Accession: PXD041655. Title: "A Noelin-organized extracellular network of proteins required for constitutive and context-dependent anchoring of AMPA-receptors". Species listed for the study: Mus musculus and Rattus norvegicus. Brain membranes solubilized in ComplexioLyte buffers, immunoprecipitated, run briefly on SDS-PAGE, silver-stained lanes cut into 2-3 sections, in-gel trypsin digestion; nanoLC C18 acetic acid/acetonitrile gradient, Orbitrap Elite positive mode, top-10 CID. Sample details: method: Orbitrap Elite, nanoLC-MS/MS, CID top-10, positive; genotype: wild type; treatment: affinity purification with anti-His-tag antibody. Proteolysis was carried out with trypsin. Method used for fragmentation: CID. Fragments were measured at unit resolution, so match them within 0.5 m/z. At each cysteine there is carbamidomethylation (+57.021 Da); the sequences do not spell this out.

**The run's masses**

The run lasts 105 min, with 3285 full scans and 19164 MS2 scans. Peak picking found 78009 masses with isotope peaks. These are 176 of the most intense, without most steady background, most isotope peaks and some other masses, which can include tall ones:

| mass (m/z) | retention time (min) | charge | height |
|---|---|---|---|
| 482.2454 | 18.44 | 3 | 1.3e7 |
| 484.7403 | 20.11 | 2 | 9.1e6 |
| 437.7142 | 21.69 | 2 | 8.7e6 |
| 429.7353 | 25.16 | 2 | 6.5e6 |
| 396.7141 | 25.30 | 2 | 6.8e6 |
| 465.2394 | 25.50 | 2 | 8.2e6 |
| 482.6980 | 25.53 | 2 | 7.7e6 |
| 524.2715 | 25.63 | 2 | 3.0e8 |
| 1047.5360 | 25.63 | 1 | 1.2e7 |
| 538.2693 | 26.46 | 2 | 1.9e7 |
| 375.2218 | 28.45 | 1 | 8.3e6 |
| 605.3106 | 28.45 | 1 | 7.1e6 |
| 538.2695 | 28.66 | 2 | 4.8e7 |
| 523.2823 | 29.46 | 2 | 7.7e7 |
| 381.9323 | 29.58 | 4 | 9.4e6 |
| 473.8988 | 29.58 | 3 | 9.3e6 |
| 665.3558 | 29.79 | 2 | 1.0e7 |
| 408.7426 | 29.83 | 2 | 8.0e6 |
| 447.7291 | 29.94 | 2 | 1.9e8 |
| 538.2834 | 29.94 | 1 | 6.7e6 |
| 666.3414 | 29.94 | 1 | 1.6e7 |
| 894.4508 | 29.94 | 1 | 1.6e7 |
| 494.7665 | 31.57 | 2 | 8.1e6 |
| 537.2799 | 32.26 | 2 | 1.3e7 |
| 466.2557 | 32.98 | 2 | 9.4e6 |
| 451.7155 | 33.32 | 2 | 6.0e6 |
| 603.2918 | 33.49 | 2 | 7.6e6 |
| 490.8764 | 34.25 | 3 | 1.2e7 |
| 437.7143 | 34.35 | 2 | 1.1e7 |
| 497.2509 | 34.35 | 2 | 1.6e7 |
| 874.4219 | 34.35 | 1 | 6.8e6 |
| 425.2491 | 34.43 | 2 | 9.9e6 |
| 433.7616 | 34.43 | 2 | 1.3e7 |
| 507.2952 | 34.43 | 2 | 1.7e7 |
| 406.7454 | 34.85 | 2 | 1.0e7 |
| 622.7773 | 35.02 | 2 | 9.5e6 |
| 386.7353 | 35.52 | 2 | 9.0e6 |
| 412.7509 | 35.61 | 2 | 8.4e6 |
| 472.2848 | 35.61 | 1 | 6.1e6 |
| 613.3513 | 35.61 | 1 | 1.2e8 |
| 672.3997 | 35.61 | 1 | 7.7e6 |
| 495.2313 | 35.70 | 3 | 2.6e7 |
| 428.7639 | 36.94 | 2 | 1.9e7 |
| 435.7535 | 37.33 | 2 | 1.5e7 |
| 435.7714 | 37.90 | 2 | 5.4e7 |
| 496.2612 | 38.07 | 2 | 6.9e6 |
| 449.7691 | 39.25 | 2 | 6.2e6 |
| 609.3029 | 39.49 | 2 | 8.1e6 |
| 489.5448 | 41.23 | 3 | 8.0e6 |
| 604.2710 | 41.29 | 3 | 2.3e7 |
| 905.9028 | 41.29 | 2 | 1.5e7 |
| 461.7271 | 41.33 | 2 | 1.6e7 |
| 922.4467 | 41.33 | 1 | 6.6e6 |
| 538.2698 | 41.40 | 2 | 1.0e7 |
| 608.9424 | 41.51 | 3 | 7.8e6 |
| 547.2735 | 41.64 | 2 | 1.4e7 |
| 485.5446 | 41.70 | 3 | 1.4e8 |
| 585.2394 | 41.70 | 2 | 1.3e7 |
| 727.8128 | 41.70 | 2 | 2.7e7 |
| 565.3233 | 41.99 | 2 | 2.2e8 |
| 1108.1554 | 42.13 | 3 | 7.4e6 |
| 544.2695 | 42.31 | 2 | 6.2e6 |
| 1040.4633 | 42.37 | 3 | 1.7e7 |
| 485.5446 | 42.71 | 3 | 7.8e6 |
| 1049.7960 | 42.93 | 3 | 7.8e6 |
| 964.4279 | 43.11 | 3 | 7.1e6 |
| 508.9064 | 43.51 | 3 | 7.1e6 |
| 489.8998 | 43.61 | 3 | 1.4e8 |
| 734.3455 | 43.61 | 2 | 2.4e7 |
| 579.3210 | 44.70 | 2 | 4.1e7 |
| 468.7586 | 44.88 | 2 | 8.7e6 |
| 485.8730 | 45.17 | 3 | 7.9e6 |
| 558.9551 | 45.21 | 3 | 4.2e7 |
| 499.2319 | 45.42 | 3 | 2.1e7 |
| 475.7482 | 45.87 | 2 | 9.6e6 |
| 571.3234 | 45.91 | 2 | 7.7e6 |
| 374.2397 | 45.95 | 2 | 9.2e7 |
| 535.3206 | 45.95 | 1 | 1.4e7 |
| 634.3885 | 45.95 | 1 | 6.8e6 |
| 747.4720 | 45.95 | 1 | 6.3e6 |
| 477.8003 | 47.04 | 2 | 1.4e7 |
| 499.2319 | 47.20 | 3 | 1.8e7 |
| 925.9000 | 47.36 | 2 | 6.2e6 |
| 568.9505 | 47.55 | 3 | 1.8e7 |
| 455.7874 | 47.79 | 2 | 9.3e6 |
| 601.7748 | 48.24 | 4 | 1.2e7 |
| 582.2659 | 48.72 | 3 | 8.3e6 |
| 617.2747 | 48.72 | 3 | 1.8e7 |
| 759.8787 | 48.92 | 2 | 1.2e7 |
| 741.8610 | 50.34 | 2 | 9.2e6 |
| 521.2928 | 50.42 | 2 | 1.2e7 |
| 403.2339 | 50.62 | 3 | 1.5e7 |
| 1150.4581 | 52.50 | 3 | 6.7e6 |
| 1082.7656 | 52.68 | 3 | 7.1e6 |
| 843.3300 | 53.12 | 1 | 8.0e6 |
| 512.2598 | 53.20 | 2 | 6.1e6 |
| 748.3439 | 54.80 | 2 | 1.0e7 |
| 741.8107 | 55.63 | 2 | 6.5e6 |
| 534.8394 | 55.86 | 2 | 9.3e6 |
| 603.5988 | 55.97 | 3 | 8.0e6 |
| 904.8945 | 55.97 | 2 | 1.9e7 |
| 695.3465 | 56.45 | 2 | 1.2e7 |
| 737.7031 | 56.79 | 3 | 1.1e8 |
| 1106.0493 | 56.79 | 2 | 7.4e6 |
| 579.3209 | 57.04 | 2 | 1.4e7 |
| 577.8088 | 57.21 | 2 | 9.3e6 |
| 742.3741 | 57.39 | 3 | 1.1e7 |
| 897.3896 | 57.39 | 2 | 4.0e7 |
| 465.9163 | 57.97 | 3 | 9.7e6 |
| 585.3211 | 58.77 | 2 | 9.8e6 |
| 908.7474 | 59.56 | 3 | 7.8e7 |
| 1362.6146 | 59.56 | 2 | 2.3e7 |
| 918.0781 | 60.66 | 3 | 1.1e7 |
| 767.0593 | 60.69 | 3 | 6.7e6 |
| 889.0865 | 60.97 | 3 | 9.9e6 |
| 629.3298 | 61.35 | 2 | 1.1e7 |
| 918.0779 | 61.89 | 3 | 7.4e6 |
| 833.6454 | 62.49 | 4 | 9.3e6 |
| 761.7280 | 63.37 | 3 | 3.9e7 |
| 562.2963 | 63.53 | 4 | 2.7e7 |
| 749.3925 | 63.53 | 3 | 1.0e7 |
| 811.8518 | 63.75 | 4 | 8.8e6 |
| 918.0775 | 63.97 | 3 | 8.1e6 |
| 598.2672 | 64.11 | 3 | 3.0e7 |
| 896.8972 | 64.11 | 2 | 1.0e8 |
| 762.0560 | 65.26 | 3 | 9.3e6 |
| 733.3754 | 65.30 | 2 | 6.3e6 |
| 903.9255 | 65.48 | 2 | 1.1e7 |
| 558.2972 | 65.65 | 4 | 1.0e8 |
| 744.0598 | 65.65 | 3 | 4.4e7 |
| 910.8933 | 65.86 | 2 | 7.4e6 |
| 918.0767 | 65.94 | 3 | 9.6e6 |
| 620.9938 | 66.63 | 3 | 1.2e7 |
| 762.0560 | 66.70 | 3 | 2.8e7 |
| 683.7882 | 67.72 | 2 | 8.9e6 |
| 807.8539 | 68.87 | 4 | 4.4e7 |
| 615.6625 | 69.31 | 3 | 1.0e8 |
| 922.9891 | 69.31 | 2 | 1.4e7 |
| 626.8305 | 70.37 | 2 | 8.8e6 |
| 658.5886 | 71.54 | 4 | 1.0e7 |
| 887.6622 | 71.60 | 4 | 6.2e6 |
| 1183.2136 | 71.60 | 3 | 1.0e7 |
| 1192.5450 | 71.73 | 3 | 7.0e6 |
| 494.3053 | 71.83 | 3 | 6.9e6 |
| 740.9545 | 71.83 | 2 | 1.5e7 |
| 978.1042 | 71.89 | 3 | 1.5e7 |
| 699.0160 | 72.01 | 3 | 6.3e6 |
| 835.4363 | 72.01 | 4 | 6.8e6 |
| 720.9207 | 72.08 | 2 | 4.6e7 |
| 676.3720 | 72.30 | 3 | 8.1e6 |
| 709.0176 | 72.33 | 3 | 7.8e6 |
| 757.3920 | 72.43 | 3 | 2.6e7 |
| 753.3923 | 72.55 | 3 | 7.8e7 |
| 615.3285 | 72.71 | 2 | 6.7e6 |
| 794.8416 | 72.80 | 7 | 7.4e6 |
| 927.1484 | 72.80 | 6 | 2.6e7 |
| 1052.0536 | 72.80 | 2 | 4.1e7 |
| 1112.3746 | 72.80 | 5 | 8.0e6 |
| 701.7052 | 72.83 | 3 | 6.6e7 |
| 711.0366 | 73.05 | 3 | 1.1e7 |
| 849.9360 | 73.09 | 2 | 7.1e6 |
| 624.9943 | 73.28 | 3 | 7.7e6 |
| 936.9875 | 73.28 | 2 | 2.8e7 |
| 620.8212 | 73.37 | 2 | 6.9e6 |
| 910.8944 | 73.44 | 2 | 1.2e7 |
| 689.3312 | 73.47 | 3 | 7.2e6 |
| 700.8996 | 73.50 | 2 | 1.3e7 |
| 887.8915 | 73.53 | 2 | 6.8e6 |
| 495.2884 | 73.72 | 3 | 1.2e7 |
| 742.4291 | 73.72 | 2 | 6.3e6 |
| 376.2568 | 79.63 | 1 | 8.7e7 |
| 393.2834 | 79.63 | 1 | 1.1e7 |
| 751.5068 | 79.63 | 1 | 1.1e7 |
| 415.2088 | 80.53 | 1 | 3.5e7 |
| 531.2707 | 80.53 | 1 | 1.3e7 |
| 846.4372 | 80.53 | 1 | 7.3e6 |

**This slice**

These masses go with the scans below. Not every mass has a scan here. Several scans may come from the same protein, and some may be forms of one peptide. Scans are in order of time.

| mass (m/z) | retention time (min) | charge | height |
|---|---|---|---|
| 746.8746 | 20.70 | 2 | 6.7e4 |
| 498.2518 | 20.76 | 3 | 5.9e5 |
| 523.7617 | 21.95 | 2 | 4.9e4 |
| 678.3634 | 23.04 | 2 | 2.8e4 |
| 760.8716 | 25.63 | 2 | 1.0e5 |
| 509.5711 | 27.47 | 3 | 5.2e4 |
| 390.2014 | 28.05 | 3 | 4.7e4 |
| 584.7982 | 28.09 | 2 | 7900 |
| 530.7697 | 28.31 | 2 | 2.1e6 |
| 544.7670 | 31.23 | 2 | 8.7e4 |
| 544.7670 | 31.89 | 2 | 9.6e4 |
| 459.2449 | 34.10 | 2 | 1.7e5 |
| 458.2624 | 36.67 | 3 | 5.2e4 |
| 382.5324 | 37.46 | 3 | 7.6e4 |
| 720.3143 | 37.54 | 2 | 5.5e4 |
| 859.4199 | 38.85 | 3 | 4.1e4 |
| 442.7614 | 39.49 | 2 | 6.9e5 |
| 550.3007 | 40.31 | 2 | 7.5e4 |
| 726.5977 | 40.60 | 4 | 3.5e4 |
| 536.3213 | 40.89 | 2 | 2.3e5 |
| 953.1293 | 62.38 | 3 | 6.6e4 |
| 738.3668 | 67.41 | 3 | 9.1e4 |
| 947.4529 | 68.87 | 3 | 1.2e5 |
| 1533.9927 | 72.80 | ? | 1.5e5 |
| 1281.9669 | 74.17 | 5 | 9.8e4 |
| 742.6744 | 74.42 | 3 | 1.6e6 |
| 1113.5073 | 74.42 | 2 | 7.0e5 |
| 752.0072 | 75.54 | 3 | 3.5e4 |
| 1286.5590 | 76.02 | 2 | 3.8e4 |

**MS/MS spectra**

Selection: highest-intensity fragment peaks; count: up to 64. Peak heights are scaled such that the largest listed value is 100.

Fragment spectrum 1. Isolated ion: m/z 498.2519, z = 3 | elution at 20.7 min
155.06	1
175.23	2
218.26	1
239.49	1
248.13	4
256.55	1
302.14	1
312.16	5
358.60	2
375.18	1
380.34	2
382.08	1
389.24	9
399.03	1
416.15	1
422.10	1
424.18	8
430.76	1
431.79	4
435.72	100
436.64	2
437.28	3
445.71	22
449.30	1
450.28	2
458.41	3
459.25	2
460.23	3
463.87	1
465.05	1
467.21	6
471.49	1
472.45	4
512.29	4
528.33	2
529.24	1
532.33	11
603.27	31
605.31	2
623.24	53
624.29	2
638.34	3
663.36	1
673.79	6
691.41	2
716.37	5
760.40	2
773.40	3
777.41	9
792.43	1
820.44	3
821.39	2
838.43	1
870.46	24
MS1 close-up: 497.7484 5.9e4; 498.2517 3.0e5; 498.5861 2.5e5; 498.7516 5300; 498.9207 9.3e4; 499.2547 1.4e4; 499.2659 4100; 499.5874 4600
Fragment annotation:
mz,ion
532.33,y5
603.27,y6 +A
716.37,y7 +L
773.40,y8 +G
870.46,y9 +P
435.72,y9^2
424.18,b4
248.13,b5^2 +A
623.24,b6 +Q
312.16,b6^2
777.41,b8 +PG
389.24,b8^2
445.71,b9^2 +L
638.34,b13^2
673.79,b14^2 +A
467.21,a5
624.29,b6 13C
Possible peptides:
1. HTQGAQPGLADQAAK [0.99]
Source protein: SRC kinase signaling inhibitor 1 (Srcin1, Q9QWI6)

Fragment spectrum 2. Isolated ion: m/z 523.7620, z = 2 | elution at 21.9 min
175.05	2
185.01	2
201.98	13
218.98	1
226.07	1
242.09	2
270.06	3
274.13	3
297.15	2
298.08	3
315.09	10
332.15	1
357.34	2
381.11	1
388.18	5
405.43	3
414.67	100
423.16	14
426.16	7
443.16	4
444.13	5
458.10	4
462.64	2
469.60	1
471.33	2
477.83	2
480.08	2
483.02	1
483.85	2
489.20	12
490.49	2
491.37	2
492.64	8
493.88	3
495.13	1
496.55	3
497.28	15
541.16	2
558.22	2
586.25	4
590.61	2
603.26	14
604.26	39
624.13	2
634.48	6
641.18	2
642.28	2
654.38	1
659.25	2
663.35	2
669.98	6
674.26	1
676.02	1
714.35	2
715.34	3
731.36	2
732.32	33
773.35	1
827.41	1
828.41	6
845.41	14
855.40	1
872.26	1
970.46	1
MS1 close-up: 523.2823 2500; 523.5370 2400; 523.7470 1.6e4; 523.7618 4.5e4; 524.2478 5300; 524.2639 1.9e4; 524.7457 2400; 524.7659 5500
Fragment annotation:
mz,ion
274.13,y2 +VR
388.18,y3 +N
489.20,y4 +T
604.26,y5 +D
732.32,y6 +Q
845.41,y7 +L
423.16,y7^2
201.98,b2 +SN
315.09,b3 +L
443.16,b4 +Q
558.22,b5 +D
586.25,y5-H2O
715.34,y6-NH3
828.41,y7-NH3
414.67,y7-H2O^2
298.08,b3-NH3
426.16,b4-NH3
Possible peptides:
1. SNLQDTNVR [0.99]
Source protein: Erythrocyte membrane protein band 4.1 like 4b (Epb41l4b, A2ALK6)

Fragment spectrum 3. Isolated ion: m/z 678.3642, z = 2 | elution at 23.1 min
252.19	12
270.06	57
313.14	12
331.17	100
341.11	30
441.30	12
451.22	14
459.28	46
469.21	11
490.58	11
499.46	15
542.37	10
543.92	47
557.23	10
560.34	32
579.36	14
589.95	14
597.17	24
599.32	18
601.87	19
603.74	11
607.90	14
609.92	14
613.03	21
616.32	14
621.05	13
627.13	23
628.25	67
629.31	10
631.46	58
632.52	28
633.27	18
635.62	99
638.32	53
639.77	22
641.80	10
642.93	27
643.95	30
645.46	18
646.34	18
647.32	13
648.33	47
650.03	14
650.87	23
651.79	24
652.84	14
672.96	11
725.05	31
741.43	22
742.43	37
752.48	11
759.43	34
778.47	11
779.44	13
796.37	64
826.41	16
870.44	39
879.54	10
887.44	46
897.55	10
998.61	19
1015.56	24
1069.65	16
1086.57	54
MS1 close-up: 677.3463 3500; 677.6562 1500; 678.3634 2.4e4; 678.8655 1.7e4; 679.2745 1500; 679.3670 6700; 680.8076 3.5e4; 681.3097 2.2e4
Fragment annotation:
mz,ion
331.17,y3 +PSK
459.28,y4 +K
560.34,y5 +T
631.46,y6 +A
759.43,y7 +Q
887.44,y8 +Q
1015.56,y9 +Q
1086.57,y10 +A
543.92,y10^2
607.90,y11^2 +Q
270.06,b2 +[+27.9949]-IQ
341.11,b3 +A
469.21,b4 +Q
597.17,b5 +Q
796.37,b7 +QA
897.55,b8 +T
741.43,y7-H2O
252.19,b2-H2O
451.22,b4-H2O
579.36,b5-H2O
779.44,b7-NH3
313.14,a3 or y3-H2O
441.30,y4-H2O or a4
632.52,y6 13C
Possible peptides:
1. [+27.9949]-IQAQQQATKPSK [0.85]
Source protein: SRC kinase signaling inhibitor 1 (Srcin1, Q9QWI6)

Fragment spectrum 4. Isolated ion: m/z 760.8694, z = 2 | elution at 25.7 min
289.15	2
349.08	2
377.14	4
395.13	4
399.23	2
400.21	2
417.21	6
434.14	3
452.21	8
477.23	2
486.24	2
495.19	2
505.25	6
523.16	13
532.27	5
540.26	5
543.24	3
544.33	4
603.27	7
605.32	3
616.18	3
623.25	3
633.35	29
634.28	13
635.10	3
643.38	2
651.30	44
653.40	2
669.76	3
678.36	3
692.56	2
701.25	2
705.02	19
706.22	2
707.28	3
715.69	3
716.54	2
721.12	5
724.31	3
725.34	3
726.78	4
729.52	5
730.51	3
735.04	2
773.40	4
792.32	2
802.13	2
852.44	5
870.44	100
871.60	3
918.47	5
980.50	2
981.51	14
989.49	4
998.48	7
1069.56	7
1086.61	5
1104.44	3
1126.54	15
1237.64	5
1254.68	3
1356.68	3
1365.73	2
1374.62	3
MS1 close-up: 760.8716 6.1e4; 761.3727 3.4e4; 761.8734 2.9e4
Relative to scan 1, this peptide measures about 27.99 Da heavier. Shared peaks include scan 1's y5, y6, y8 and y9. Moved by the same mass: that scan's b4 to 452.21, b6 to 651.30.
Fragment annotation:
mz,ion
289.15,y3 +AAK
417.21,y4 +Q
532.27,y5 +D
603.27,y6 +A
773.40,y8 +GL
870.44,y9 +P
998.48,y10 +Q
1069.56,y11 +A
1126.54,y12 +G
1254.68,y13 +Q
678.36,y14^2 +T
395.13,b3 +[+27.9949]-HTQ
452.21,b4 +G
523.16,b5 +A
651.30,b6 +Q
918.47,b9 +PGL
989.49,b10 +A
1104.44,b11 +D
1374.62,b14 +QAA
399.23,y4-H2O
852.44,y9-H2O
980.50,y10-H2O
981.51,y10-NH3
1237.64,y13-NH3
377.14,b3-H2O
434.14,b4-H2O
505.25,b5-H2O
633.35,b6-H2O
1086.61,b11-H2O
1356.68,b14-H2O
495.19,a5
623.25,a6
871.60,y9 13C
Possible peptides:
1. [+27.9949]-HTQGAQPGLADQAAK [0.70]
2. HT[+27.9949]QGAQPGLADQAAK [0.20]
Source protein: SRC kinase signaling inhibitor 1 (Srcin1, Q9QWI6)

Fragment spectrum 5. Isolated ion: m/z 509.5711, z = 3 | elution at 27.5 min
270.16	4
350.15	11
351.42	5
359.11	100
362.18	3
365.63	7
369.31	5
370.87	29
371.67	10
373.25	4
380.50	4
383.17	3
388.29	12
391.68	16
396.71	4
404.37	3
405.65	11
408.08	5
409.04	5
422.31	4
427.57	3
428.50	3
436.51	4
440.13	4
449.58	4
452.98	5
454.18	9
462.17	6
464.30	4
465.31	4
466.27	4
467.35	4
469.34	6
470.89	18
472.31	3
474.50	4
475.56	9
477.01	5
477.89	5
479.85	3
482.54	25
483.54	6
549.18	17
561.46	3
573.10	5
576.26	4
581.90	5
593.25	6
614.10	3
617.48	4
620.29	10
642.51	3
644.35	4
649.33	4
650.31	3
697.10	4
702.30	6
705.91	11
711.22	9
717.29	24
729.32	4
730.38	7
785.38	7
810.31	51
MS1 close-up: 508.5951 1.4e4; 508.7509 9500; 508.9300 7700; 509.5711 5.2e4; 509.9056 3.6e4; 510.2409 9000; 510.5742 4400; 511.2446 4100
Fragment annotation:
mz,ion
462.17,y4
549.18,y5 +S
620.29,y6 +A
717.29,y7 +P
359.11,y7^2
711.22,b6
810.31,b7 +V
405.65,b7^2
454.18,b8^2 +P
350.15,y7-H2O^2
Possible peptides:
1. [+27.9949]-SLHSEEVPASDTAR [0.45]
2. S[+27.9949]LHSEEVPASDTAR [0.25]
3. SLHS[+27.9949]EEVPASDTAR [0.15]
Source protein: IQ motif and SEC7 domain-containing protein 1 (Iqsec1, Q8R0S2)

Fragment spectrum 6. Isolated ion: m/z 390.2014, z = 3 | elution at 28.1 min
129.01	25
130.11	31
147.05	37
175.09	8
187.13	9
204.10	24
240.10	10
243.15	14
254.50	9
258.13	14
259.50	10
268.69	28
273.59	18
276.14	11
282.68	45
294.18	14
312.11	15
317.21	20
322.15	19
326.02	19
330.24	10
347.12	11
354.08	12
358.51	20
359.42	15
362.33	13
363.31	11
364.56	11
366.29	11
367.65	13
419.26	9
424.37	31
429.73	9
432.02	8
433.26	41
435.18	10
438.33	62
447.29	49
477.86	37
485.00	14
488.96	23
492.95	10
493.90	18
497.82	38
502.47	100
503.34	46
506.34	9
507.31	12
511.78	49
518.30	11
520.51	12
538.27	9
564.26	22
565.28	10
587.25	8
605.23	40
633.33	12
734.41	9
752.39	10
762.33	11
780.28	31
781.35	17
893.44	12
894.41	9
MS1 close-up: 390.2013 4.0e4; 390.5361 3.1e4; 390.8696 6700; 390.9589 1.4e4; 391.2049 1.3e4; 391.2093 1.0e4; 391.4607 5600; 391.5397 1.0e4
Fragment annotation:
mz,ion
147.05,y1 +K
276.14,y2 +E
518.30,y4 +EL
259.50,y4^2
605.23,y5 +S
734.41,y6 +E
367.65,y6^2
424.37,y7^2 +I
502.47,y8^2 +R
322.15,b2 +[+27.9949]-HR
435.18,b3 +I
564.26,b4 +E
282.68,b4^2
326.02,b5^2 +S
780.28,b6 +E
893.44,b7 +L
447.29,b7^2
511.78,b8^2 +E
129.01,y1-H2O
258.13,y2-H2O
273.59,b4-H2O^2
317.21,b5-H2O^2
762.33,b6-H2O
438.33,b7-H2O^2
294.18,a2 or y5-H2O^2
565.28,b4 13C
781.35,b6 13C
894.41,b7 13C
Possible peptides:
1. [+27.9949]-HRIESELEK [0.85]
Source protein: IQ motif and SEC7 domain-containing protein 1 (Iqsec1, Q8R0S2)

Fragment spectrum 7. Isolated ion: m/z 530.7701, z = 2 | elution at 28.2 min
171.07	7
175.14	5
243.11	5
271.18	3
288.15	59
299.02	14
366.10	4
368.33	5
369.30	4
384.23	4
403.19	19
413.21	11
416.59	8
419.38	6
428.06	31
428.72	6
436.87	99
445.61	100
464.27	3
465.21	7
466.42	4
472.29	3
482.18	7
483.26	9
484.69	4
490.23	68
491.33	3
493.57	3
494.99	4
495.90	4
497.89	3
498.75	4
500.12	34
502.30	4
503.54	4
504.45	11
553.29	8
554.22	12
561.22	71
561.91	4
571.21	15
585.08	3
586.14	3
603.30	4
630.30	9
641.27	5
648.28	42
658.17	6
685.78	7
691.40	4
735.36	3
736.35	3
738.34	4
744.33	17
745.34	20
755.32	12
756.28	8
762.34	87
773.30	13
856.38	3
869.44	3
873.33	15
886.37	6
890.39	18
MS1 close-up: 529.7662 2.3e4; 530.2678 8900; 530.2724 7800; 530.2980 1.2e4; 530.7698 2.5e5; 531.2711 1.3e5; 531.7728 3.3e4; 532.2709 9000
Fragment annotation:
mz,ion
175.14,y1 +R
288.15,y2 +L
403.19,y3 +D
490.23,y4 +S
561.22,y5 +A
648.28,y6 +S
762.34,y7 +N
890.39,y8 +Q
445.61,y8^2
502.30,y9^2 +L
171.07,b2 +GL
299.02,b3 +Q
413.21,b4 +N
500.12,b5 +S
571.21,b6 +A
773.30,b8 +SD
886.37,b9 +L
744.33,y7-H2O
873.33,y8-NH3
436.87,y8-H2O^2
482.18,b5-H2O
483.26,b5-NH3
553.29,b6-H2O
554.22,b6-NH3
641.27,b7-NH3
755.32,b8-H2O
869.44,b9-NH3
630.30,y6-H2O or a7
745.34,y7-NH3 or a8
491.33,y4 13C
Possible peptides:
1. GLQNSASDLR [0.99]
Source protein: SRC kinase signaling inhibitor 1 (Srcin1, Q9QWI6)

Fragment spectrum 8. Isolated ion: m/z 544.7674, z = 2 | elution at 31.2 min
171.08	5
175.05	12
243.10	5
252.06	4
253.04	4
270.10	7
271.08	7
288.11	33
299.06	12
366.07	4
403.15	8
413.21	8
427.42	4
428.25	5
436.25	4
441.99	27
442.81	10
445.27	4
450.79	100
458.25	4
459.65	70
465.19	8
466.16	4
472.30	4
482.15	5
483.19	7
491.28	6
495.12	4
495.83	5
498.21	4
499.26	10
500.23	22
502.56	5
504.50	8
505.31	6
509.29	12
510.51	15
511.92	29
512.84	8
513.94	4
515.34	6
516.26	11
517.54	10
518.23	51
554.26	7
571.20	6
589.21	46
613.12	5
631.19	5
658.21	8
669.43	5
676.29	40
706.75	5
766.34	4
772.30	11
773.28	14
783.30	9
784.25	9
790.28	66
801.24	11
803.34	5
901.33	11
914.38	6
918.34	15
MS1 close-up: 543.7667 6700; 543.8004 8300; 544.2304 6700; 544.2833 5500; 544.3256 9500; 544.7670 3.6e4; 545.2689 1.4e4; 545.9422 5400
Against scan 7, the neutral mass is about 27.99 Da heavier. Shared peaks include that scan's b2, b3, b4, b5, y1, y2 and y3. Moved by the same mass: scan 7's b8 to 801.24, b9 to 914.38, y4 to 518.23, y5 to 589.21, y6 to 676.29.
Fragment annotation:
mz,ion
175.05,y1 +R
288.11,y2 +L
403.15,y3 +D
518.23,y4 +S[+27.9949]
589.21,y5 +A
676.29,y6 +S
790.28,y7 +N
918.34,y8 +Q
459.65,y8^2
516.26,y9^2 +L
171.08,b2 +GL
299.06,b3 +Q
413.21,b4 +N
500.23,b5 +S
801.24,b8 +AS[+27.9949]D
914.38,b9 +L
270.10,y2-H2O
772.30,y7-H2O
901.33,y8-NH3
450.79,y8-H2O^2
482.15,b5-H2O
483.19,b5-NH3
554.26,b6-NH3
783.30,b8-H2O
773.28,y7-NH3 or a8
Possible peptides:
1. GLQNSAS[+27.9949]DLR [0.90]
Source protein: SRC kinase signaling inhibitor 1 (Srcin1, Q9QWI6)

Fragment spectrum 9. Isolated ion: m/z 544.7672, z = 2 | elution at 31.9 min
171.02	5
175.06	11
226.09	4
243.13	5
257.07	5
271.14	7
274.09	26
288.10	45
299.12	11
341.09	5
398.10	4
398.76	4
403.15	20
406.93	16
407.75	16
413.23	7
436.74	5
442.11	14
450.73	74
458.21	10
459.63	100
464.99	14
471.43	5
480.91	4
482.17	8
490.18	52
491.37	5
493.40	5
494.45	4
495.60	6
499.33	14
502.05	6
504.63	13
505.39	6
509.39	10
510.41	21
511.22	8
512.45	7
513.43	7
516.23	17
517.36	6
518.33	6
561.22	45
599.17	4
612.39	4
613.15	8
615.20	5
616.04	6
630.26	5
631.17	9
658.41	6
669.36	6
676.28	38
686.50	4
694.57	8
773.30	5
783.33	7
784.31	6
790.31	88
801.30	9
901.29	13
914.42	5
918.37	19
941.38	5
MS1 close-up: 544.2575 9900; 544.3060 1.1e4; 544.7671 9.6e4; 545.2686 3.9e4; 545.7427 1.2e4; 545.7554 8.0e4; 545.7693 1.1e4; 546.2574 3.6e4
The same precursor as scan 8. A modification may sit on another residue here, which would move the fragments between the two sites. Recurring here: that scan's y1, y2, y3, y6, y7, y8, y8^2 and y9^2.
Fragment annotation:
mz,ion
175.06,y1 +R
288.10,y2 +L
403.15,y3 +D
490.18,y4 +S
561.22,y5 +A
676.28,y6 +S[+27.9949]
790.31,y7 +N
918.37,y8 +Q
459.63,y8^2
516.23,y9^2 +L
171.02,b2 +GL
299.12,b3 +Q
413.23,b4 +N
599.17,b6 +S[+27.9949]A
801.30,b8 +SD
914.42,b9 +L
901.29,y8-NH3
450.73,y8-H2O^2
783.33,b8-H2O
491.37,y4 13C
Possible peptides:
1. GLQNS[+27.9949]ASDLR [0.90]
Source protein: SRC kinase signaling inhibitor 1 (Srcin1, Q9QWI6)

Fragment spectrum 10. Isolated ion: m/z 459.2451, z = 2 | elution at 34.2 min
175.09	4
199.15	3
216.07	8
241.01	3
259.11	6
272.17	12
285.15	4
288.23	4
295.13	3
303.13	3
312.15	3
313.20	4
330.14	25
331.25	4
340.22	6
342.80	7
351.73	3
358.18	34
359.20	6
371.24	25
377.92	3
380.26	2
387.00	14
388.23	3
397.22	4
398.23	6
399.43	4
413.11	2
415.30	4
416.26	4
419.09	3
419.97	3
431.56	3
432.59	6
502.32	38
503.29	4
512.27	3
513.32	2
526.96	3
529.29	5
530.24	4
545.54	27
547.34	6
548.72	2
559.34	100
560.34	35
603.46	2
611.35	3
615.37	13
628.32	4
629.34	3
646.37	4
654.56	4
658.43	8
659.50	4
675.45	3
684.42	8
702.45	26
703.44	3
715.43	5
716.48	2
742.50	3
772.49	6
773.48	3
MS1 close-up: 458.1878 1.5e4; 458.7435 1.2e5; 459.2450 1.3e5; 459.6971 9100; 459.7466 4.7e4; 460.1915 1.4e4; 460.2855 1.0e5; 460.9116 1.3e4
Fragment annotation:
mz,ion
175.09,y1 +R
272.17,y2 +P
371.24,y3 +V
502.32,y4 +M
615.37,y5 +L
702.45,y6 +S
216.07,b2 +TN
303.13,b3 +S
547.34,b5 +LM
646.37,b6 +V
684.42,y6-H2O
199.15,b2-NH3
285.15,b3-H2O
398.23,b4-H2O
529.29,b5-H2O
628.32,b6-H2O
503.29,y4 13C
703.44,y6 13C
Possible peptides:
1. TNSLMVPR [0.99]
Source protein: Voltage-dependent R-type calcium channel subunit alpha-1E (Cacna1e, Q61290)

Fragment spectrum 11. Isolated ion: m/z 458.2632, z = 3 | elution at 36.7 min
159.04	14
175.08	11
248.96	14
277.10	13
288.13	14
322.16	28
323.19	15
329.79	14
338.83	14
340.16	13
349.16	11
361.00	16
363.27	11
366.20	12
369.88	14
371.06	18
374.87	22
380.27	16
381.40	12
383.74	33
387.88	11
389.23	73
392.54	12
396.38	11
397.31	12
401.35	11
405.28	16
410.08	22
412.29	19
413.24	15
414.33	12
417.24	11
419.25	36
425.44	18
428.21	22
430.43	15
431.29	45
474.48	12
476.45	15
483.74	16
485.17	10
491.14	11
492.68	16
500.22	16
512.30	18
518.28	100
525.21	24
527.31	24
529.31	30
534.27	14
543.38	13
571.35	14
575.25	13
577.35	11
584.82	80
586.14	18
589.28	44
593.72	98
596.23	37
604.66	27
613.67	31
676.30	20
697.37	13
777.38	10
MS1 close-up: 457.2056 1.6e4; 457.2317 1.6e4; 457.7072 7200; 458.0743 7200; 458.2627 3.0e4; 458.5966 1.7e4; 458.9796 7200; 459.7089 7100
Fragment annotation:
mz,ion
175.08,y1 +R
288.13,y2 +L
389.23,y3 +T
518.28,y4 +E
589.28,y5 +A
676.30,y6 +S
338.83,y6^2
777.38,y7 +T
412.29,b4
596.23,b6 +LA
697.37,b7 +T
349.16,b7^2
428.21,b9^2 +SA
492.68,b10^2 +E
543.38,b11^2 +T
500.22,y4-H2O
383.74,b8-H2O^2
419.25,b9-H2O^2
525.21,b5 or y10^2
Possible peptides:
1. KPVSLATSAETLR [0.99]
Source protein: Erythrocyte membrane protein band 4.1 like 4b (Epb41l4b, A2ALK6)

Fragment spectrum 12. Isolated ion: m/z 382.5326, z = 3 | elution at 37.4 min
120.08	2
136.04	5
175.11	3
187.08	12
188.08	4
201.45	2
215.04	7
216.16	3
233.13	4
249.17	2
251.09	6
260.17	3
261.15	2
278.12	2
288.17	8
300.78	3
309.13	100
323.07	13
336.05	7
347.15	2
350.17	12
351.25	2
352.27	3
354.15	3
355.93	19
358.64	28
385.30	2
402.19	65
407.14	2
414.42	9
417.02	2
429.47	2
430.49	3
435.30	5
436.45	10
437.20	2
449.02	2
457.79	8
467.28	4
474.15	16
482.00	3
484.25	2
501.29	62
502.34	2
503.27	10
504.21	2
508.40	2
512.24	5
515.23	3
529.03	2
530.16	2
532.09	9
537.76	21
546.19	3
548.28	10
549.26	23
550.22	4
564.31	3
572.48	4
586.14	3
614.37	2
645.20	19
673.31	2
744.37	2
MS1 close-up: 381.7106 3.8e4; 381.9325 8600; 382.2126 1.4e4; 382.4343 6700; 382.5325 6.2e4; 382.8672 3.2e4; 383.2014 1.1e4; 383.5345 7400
Fragment annotation:
mz,ion
175.11,y1 +R
288.17,y2 +L
402.19,y3 +N
501.29,y4 +V
251.09,y4^2
614.37,y5 +I
457.79,y7^2 +HY
537.76,y8^2 +C
532.09,b4
645.20,b5 +I
323.07,b5^2
744.37,b6 +V
136.04,imm Y
502.34,y4 13C
Possible peptides:
1. ACHYIVNLR [0.99]
Source protein: Voltage-dependent R-type calcium channel subunit alpha-1E (Cacna1e, Q61290)

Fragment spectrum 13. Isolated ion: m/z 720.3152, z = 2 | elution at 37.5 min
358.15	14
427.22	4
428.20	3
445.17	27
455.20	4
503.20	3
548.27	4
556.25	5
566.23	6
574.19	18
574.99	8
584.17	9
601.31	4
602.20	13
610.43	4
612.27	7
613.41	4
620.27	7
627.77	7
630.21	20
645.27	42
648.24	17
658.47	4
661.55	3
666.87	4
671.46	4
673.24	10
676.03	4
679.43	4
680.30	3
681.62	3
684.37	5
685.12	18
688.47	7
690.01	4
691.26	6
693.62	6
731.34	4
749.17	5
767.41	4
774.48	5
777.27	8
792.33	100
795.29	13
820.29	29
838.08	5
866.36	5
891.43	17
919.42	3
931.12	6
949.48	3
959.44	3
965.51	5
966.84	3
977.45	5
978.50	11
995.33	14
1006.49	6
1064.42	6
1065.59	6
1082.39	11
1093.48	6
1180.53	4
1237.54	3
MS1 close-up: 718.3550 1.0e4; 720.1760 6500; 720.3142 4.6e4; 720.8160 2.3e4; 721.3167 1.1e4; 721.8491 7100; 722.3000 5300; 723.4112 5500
Fragment annotation:
mz,ion
358.15,y4
445.17,y5 +S
574.19,y6 +E
645.27,y7 +A
792.33,y8 +F
891.43,y9 +V
1006.49,y10 +S[+27.9949]
1093.48,y11 +S
1180.53,y12 +S
1237.54,y13 +G
648.24,b7
795.29,b8 +F
866.36,b9 +A
995.33,b10 +E
1082.39,b11 +S
427.22,y5-H2O
556.25,y6-H2O
630.21,b7-H2O
777.27,b8-H2O
1064.42,b11-H2O
Possible peptides:
1. DSGSSS[+27.9949]VFAESPGGK [0.55]
2. DSGSS[+27.9949]SVFAESPGGK [0.20]
3. DSGS[+27.9949]SSVFAESPGGK [0.05]
Source protein: SRC kinase signaling inhibitor 1 (Srcin1, Q9QWI6)

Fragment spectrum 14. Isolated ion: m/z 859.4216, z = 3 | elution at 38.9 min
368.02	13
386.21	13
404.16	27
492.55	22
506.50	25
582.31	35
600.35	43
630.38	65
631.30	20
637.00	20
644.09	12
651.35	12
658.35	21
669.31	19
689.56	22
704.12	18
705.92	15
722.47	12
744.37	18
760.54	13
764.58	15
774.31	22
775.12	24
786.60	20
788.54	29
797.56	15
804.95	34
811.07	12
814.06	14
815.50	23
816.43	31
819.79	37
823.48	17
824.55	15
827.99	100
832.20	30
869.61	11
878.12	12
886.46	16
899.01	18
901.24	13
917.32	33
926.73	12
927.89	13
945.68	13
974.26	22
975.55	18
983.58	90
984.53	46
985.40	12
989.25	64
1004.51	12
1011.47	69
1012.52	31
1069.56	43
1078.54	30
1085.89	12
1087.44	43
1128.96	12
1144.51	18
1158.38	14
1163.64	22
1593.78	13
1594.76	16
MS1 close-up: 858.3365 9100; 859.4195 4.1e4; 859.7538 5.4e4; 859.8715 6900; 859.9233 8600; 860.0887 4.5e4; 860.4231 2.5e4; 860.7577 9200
Fragment annotation:
mz,ion
630.38,y6
815.50,y8 +GQ
886.46,y9 +A
983.58,y10 +P
492.55,y10^2
644.09,y13^2 +SS[+27.9949]T
819.79,y17^2
917.32,y19^2 +PP
945.68,y20^2 +G
989.25,y21^2 +S
1087.44,y23^2 +PV
404.16,b5
600.35,b7 +PV
744.37,b9 +SG
689.56,b16^2
1593.78,b18 +S[+27.9949]T
974.26,b22^2
1158.38,b26^2
811.07,y17-H2O^2
386.21,b5-H2O
582.31,b7-H2O
669.31,b8-H2O
823.48,b10-H2O
637.00,b15-H2O^2
788.54,b18-H2O^2
797.56,b18^2 or y8-H2O
631.30,y6 13C
984.53,y10 13C
Possible peptides:
1. SSGATPVSGPPPPSASS[+27.9949]TPAGQPTAVSR [0.15]
2. SSGATPVSGPPPPSASST[+27.9949]PAGQPTAVSR [0.10]
3. SSGATPVSGPPPPSAS[+27.9949]STPAGQPTAVSR [0.10]
4. SSGATPVSGPPPPS[+27.9949]ASSTPAGQPTAVSR [0.05]
Source protein: SRC kinase signaling inhibitor 1 (Srcin1, Q9QWI6), if the peptide is right

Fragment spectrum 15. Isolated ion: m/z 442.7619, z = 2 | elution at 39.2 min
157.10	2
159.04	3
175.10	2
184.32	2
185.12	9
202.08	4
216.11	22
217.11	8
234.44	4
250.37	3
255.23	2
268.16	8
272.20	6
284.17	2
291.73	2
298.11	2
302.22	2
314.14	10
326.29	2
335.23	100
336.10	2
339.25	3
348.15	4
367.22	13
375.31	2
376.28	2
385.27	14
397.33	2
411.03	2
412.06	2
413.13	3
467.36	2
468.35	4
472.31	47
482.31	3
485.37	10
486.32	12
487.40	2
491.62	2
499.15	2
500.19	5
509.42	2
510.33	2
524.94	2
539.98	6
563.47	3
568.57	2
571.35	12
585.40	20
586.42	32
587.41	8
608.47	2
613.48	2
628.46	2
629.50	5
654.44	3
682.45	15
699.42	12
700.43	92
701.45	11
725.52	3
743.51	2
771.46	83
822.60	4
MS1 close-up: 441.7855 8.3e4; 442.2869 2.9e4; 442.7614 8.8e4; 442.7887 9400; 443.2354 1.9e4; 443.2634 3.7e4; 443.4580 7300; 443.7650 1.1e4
Fragment annotation: no ion series assigned
Possible peptides: no confident match

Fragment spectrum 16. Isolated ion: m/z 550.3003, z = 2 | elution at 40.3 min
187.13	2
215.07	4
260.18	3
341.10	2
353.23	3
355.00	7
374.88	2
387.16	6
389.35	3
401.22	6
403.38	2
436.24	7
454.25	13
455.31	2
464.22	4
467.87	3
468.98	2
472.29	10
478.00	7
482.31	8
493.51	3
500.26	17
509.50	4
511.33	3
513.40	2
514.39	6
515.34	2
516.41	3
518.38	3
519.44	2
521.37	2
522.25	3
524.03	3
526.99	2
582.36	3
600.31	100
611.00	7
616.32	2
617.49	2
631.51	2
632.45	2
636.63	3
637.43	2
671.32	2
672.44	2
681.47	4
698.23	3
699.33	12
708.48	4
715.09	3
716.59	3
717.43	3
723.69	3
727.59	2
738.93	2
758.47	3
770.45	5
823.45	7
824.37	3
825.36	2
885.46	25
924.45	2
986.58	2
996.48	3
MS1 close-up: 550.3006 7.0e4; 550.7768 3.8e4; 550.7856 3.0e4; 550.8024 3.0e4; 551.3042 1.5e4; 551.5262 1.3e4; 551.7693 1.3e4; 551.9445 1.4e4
Fragment annotation:
mz,ion
260.18,y2 +IK
600.31,y6
699.33,y7 +V
770.45,y8 +A
885.46,y9 +S[+27.9949]
986.58,y10 +T
215.07,b2 +LT
401.22,b4 +S[+27.9949]A
500.26,b5 +V
582.36,y6-H2O
681.47,y7-H2O
482.31,b5-H2O
187.13,a2
472.29,a5
Possible peptides:
1. LTS[+27.9949]AVPGADIK [0.90]
Source protein: IQ motif and SEC7 domain-containing protein 1 (Iqsec1, Q8R0S2)

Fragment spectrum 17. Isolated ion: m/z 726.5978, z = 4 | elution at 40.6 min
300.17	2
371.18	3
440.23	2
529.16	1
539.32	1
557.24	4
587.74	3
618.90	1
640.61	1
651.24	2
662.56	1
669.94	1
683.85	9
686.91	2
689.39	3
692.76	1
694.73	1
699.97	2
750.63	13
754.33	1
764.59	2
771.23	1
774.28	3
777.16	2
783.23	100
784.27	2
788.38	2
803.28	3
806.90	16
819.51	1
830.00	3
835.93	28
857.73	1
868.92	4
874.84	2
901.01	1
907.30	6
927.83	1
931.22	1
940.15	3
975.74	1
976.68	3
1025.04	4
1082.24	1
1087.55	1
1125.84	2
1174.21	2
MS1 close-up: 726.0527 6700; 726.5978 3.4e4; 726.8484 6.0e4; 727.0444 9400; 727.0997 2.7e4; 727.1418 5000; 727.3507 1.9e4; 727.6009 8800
Fragment annotation:
mz,ion
683.85,y19^3
783.23,y23^3
806.90,y24^3 +A
835.93,y25^3 +S
868.92,y26^3 +V
907.30,y27^3 +D
557.24,b6
440.23,y4-H2O
803.28,y25-H3PO4^3
750.63,y23-H3PO4^3 or y22^3
Possible peptides:
1. LADVSAPSGGPPPPHS[+79.9663]PYSGPPSRGSPVR [0.65]
2. LADVSAPSGGPPPPHSPYSGPPSRGS[+79.9663]PVR [0.15]
Source protein: SRC kinase signaling inhibitor 1 (Srcin1, Q9QWI6)

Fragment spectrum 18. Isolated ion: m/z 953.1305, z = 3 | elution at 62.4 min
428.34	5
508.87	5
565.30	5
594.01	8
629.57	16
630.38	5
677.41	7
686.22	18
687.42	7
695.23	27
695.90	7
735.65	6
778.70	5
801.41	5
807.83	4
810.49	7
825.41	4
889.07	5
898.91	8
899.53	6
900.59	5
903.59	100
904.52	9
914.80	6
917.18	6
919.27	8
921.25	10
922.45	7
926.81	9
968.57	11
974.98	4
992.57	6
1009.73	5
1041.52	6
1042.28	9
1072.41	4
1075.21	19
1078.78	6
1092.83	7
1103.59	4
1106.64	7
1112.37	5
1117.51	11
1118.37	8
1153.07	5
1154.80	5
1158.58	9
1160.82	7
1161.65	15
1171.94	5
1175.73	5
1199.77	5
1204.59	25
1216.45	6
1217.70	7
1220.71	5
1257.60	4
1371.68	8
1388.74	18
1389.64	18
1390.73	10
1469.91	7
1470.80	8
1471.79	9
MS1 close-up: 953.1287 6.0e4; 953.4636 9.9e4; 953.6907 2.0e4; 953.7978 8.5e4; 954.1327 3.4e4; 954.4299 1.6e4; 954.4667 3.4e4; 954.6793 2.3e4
Fragment annotation:
mz,ion
428.34,y4
1204.59,y11
1388.74,y13 +PS
695.23,y13^2
801.41,b8
1257.60,b13
686.22,b14^2 +L
1469.91,b15 +V
1371.68,y13-NH3
1470.80,y14-NH3
629.57,b6 or b13^2
1389.64,y13 13C
Possible peptides:
1. QVSVTNDGSQLGALVPSECGDLSDPALK [0.90]
Source protein: IQ motif and SEC7 domain-containing protein 1 (Iqsec1, Q8R0S2)

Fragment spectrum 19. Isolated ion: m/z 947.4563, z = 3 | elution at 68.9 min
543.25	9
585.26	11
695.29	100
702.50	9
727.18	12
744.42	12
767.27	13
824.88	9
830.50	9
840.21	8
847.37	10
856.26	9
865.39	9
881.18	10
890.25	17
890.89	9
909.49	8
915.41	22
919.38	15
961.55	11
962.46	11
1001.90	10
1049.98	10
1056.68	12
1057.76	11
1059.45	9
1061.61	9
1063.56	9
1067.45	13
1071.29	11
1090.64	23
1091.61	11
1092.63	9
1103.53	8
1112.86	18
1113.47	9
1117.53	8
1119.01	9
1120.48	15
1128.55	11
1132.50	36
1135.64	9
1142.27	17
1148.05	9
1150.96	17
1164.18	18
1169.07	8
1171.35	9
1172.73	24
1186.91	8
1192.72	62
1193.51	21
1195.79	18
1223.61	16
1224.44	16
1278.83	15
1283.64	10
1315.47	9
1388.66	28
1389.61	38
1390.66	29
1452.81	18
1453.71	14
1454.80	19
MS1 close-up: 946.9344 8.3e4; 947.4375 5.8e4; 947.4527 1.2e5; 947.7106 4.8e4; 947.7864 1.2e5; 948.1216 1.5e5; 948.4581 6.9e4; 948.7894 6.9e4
Fragment annotation:
mz,ion
543.25,y5
915.41,y9
1388.66,y13
695.29,y13^2
744.42,y14^2 +V
1452.81,b15
1223.61,b13-NH3
727.18,b15^2 or b7
1453.71,b15 13C
Possible peptides:
1. Q[-17.0265]VSVTNDGSQLGALVPSECGDLSDPALK [0.20]
2. QVSVTN[-17.0265]DGSQLGALVPSECGDLSDPALK [0.15]
Source protein: IQ motif and SEC7 domain-containing protein 1 (Iqsec1, Q8R0S2), if the peptide is right

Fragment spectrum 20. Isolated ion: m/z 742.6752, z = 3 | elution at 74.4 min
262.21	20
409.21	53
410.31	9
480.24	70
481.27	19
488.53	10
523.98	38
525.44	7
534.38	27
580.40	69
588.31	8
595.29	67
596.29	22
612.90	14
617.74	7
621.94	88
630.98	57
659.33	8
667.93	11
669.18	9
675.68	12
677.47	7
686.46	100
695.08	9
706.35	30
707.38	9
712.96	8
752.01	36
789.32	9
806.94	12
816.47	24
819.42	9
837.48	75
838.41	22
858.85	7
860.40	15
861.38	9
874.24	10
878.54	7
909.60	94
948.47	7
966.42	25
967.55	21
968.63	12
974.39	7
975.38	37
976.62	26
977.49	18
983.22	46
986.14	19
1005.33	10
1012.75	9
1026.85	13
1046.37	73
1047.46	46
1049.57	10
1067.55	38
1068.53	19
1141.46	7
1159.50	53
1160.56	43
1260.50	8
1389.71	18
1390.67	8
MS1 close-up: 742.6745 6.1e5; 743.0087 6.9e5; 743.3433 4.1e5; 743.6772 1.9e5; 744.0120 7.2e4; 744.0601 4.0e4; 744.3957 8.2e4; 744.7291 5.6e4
Fragment annotation:
mz,ion
262.21,y2 +SR
409.21,y3 +F
480.24,y4 +A
595.29,y5 +D
837.48,y7 +LE
966.42,y8 +E
1067.55,y9 +T
534.38,y9^2
986.14,y18^2
789.32,b8
860.40,b9 +A
975.38,b10 +D
488.53,b10^2
1046.37,b11 +A
523.98,b11^2
1159.50,b12 +I
580.40,b12^2
1260.50,b13 +T
630.98,b13^2
1389.71,b14 +E
752.01,b15^2 +L
816.47,b16^2 +E
874.24,b17^2 +D
909.60,b18^2 +A
983.22,b19^2 +F
1026.85,b20^2 +S
706.35,y6-H2O
819.42,y7-H2O
948.47,y8-H2O
1049.57,y9-H2O
1141.46,b12-H2O
621.94,b13-H2O^2
686.46,b14-H2O^2
410.31,y3 13C
481.27,y4 13C
596.29,y5 13C
707.38,y6-H2O 13C
838.41,y7 13C
861.38,b9 13C
1047.46,b11 13C
1068.53,y9 13C
1160.56,b12 13C
1390.67,b14 13C
Possible peptides:
1. SPAPSSDFADAITELEDAFSR [0.99]
Source protein: IQ motif and SEC7 domain-containing protein 1 (Iqsec1, Q8R0S2)

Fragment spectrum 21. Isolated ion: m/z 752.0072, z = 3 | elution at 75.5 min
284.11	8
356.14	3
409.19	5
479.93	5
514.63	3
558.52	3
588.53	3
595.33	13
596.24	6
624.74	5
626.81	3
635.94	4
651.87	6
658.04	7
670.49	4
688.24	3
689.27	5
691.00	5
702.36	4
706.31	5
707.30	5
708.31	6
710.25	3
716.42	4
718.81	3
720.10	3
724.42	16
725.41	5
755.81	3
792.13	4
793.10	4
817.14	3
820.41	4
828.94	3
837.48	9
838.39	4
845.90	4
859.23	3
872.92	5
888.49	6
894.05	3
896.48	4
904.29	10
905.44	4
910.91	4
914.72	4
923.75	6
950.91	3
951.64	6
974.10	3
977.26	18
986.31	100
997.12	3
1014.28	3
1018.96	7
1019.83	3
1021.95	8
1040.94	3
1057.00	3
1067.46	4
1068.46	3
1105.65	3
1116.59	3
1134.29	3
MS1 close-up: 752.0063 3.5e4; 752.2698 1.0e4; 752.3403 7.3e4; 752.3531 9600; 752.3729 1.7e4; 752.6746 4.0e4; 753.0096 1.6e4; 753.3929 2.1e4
Fragment annotation:
mz,ion
595.33,y5
724.42,y6 +E
837.48,y7 +L
1067.46,y9 +TE
894.05,y16^2
986.31,y18^2 +PS
284.11,b3 +[+27.9949]-SPA
888.49,b9
706.31,y6-H2O
977.26,y18-H2O^2
596.24,y5 13C
725.41,y6 13C
838.39,y7 13C
1068.46,y9 13C
Possible peptides:
1. [+27.9949]-SPAPSSDFADAITELEDAFSR [0.50]
2. S[+27.9949]PAPSSDFADAITELEDAFSR [0.35]
Source protein: IQ motif and SEC7 domain-containing protein 1 (Iqsec1, Q8R0S2)

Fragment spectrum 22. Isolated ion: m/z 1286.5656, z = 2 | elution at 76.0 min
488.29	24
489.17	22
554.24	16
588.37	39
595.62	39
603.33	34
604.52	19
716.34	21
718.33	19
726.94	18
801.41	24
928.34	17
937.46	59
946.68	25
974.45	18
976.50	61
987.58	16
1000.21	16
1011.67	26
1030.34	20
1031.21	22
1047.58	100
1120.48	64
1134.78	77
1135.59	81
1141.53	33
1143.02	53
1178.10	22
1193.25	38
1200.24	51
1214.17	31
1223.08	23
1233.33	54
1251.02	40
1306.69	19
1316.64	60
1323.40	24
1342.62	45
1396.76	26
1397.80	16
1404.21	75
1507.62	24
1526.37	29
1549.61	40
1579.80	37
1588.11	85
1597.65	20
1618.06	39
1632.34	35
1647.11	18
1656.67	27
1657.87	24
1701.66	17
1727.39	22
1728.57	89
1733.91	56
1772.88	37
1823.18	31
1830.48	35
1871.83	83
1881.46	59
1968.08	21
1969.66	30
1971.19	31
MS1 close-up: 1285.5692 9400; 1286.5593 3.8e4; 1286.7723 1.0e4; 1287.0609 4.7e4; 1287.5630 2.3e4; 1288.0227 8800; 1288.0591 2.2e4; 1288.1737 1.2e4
Fragment annotation:
mz,ion
488.29,y4
716.34,y6 +LD
976.50,y8 +ME
1047.58,y9 +A
1134.78,y10 +S
1396.76,y12 +DF
1656.67,y14 +EM
801.41,b7
1507.62,b13-H2O
603.33,y5 or b5
1969.66,y17 or b17
1397.80,y12 13C
1657.87,y14 13C
Possible peptides:
1. DVLDCVVDEMDFSAMELDEALR [0.99]
Source protein: IQ motif and SEC7 domain-containing protein 1 (Iqsec1, Q8R0S2)

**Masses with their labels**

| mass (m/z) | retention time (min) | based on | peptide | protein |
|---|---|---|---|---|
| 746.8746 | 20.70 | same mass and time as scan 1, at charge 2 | HTQGAQPGLADQAAK | Srcin1 |
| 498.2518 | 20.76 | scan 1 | HTQGAQPGLADQAAK | Srcin1 |
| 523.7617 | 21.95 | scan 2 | SNLQDTNVR | Epb41l4b |
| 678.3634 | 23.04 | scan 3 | [+27.9949]-IQAQQQATKPSK | Srcin1 |
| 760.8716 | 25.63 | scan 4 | [+27.9949]-HTQGAQPGLADQAAK (site uncertain) | Srcin1 |
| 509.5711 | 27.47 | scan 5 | [+27.9949]-SLHSEEVPASDTAR (site uncertain) | Iqsec1 |
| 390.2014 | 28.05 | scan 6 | [+27.9949]-HRIESELEK | Iqsec1 |
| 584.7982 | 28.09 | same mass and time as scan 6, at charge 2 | [+27.9949]-HRIESELEK | Iqsec1 |
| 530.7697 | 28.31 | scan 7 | GLQNSASDLR | Srcin1 |
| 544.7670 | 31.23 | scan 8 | GLQNSAS[+27.9949]DLR | Srcin1 |
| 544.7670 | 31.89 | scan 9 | GLQNS[+27.9949]ASDLR | Srcin1 |
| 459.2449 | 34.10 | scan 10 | TNSLMVPR | Cacna1e |
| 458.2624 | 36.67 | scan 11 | KPVSLATSAETLR | Epb41l4b |
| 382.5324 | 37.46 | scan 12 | ACHYIVNLR | Cacna1e |
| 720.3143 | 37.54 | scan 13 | DSGSSS[+27.9949]VFAESPGGK (site uncertain) | Srcin1 |
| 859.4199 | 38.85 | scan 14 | SSGATPVSGPPPPSASS[+27.9949]TPAGQPTAVSR (only a guess) | Srcin1, if the peptide is right |
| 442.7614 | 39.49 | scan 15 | unassigned | - |
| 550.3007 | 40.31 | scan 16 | LTS[+27.9949]AVPGADIK | Iqsec1 |
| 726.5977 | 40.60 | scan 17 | LADVSAPSGGPPPPHS[+79.9663]PYSGPPSRGSPVR (site uncertain) | Srcin1 |
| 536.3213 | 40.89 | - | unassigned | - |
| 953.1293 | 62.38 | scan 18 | QVSVTNDGSQLGALVPSECGDLSDPALK | Iqsec1 |
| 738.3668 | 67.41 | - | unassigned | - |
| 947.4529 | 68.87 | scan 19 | Q[-17.0265]VSVTNDGSQLGALVPSECGDLSDPALK (only a guess) | Iqsec1, if the peptide is right |
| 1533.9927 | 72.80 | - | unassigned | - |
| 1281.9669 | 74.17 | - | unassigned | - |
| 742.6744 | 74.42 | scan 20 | SPAPSSDFADAITELEDAFSR | Iqsec1 |
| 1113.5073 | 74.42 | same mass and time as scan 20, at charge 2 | SPAPSSDFADAITELEDAFSR | Iqsec1 |
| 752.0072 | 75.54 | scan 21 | [+27.9949]-SPAPSSDFADAITELEDAFSR (site uncertain) | Iqsec1 |
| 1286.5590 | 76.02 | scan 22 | DVLDCVVDEMDFSAMELDEALR | Iqsec1 |

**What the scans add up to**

- Scans 1, 3, 4, 7, 8, 9, 13 and 17: 5 peptides of SRC kinase signaling inhibitor 1 (Srcin1, Q9QWI6). These scans cover residues 189-203, 544-572, 578-592, 723-732 and 1201-1212 of its 1250 residues. Scan 14 may belong here too.
- Scans 2 and 11: 2 peptides of Erythrocyte membrane protein band 4.1 like 4b (Epb41l4b, A2ALK6). These scans cover residues 636-644 and 870-882 of its 899 residues.
- Scans 5, 6, 16, 18, 20, 21 and 22: 6 peptides of IQ motif and SEC7 domain-containing protein 1 (Iqsec1, Q8R0S2). These scans cover residues 195-243, 260-273, 586-607, 825-835 and 868-876 of its 961 residues. Scan 19 may belong here too.
- Scans 10 and 12: 2 peptides of Voltage-dependent R-type calcium channel subunit alpha-1E (Cacna1e, Q61290). These scans cover residues 986-993 and 1148-1156 of its 2272 residues.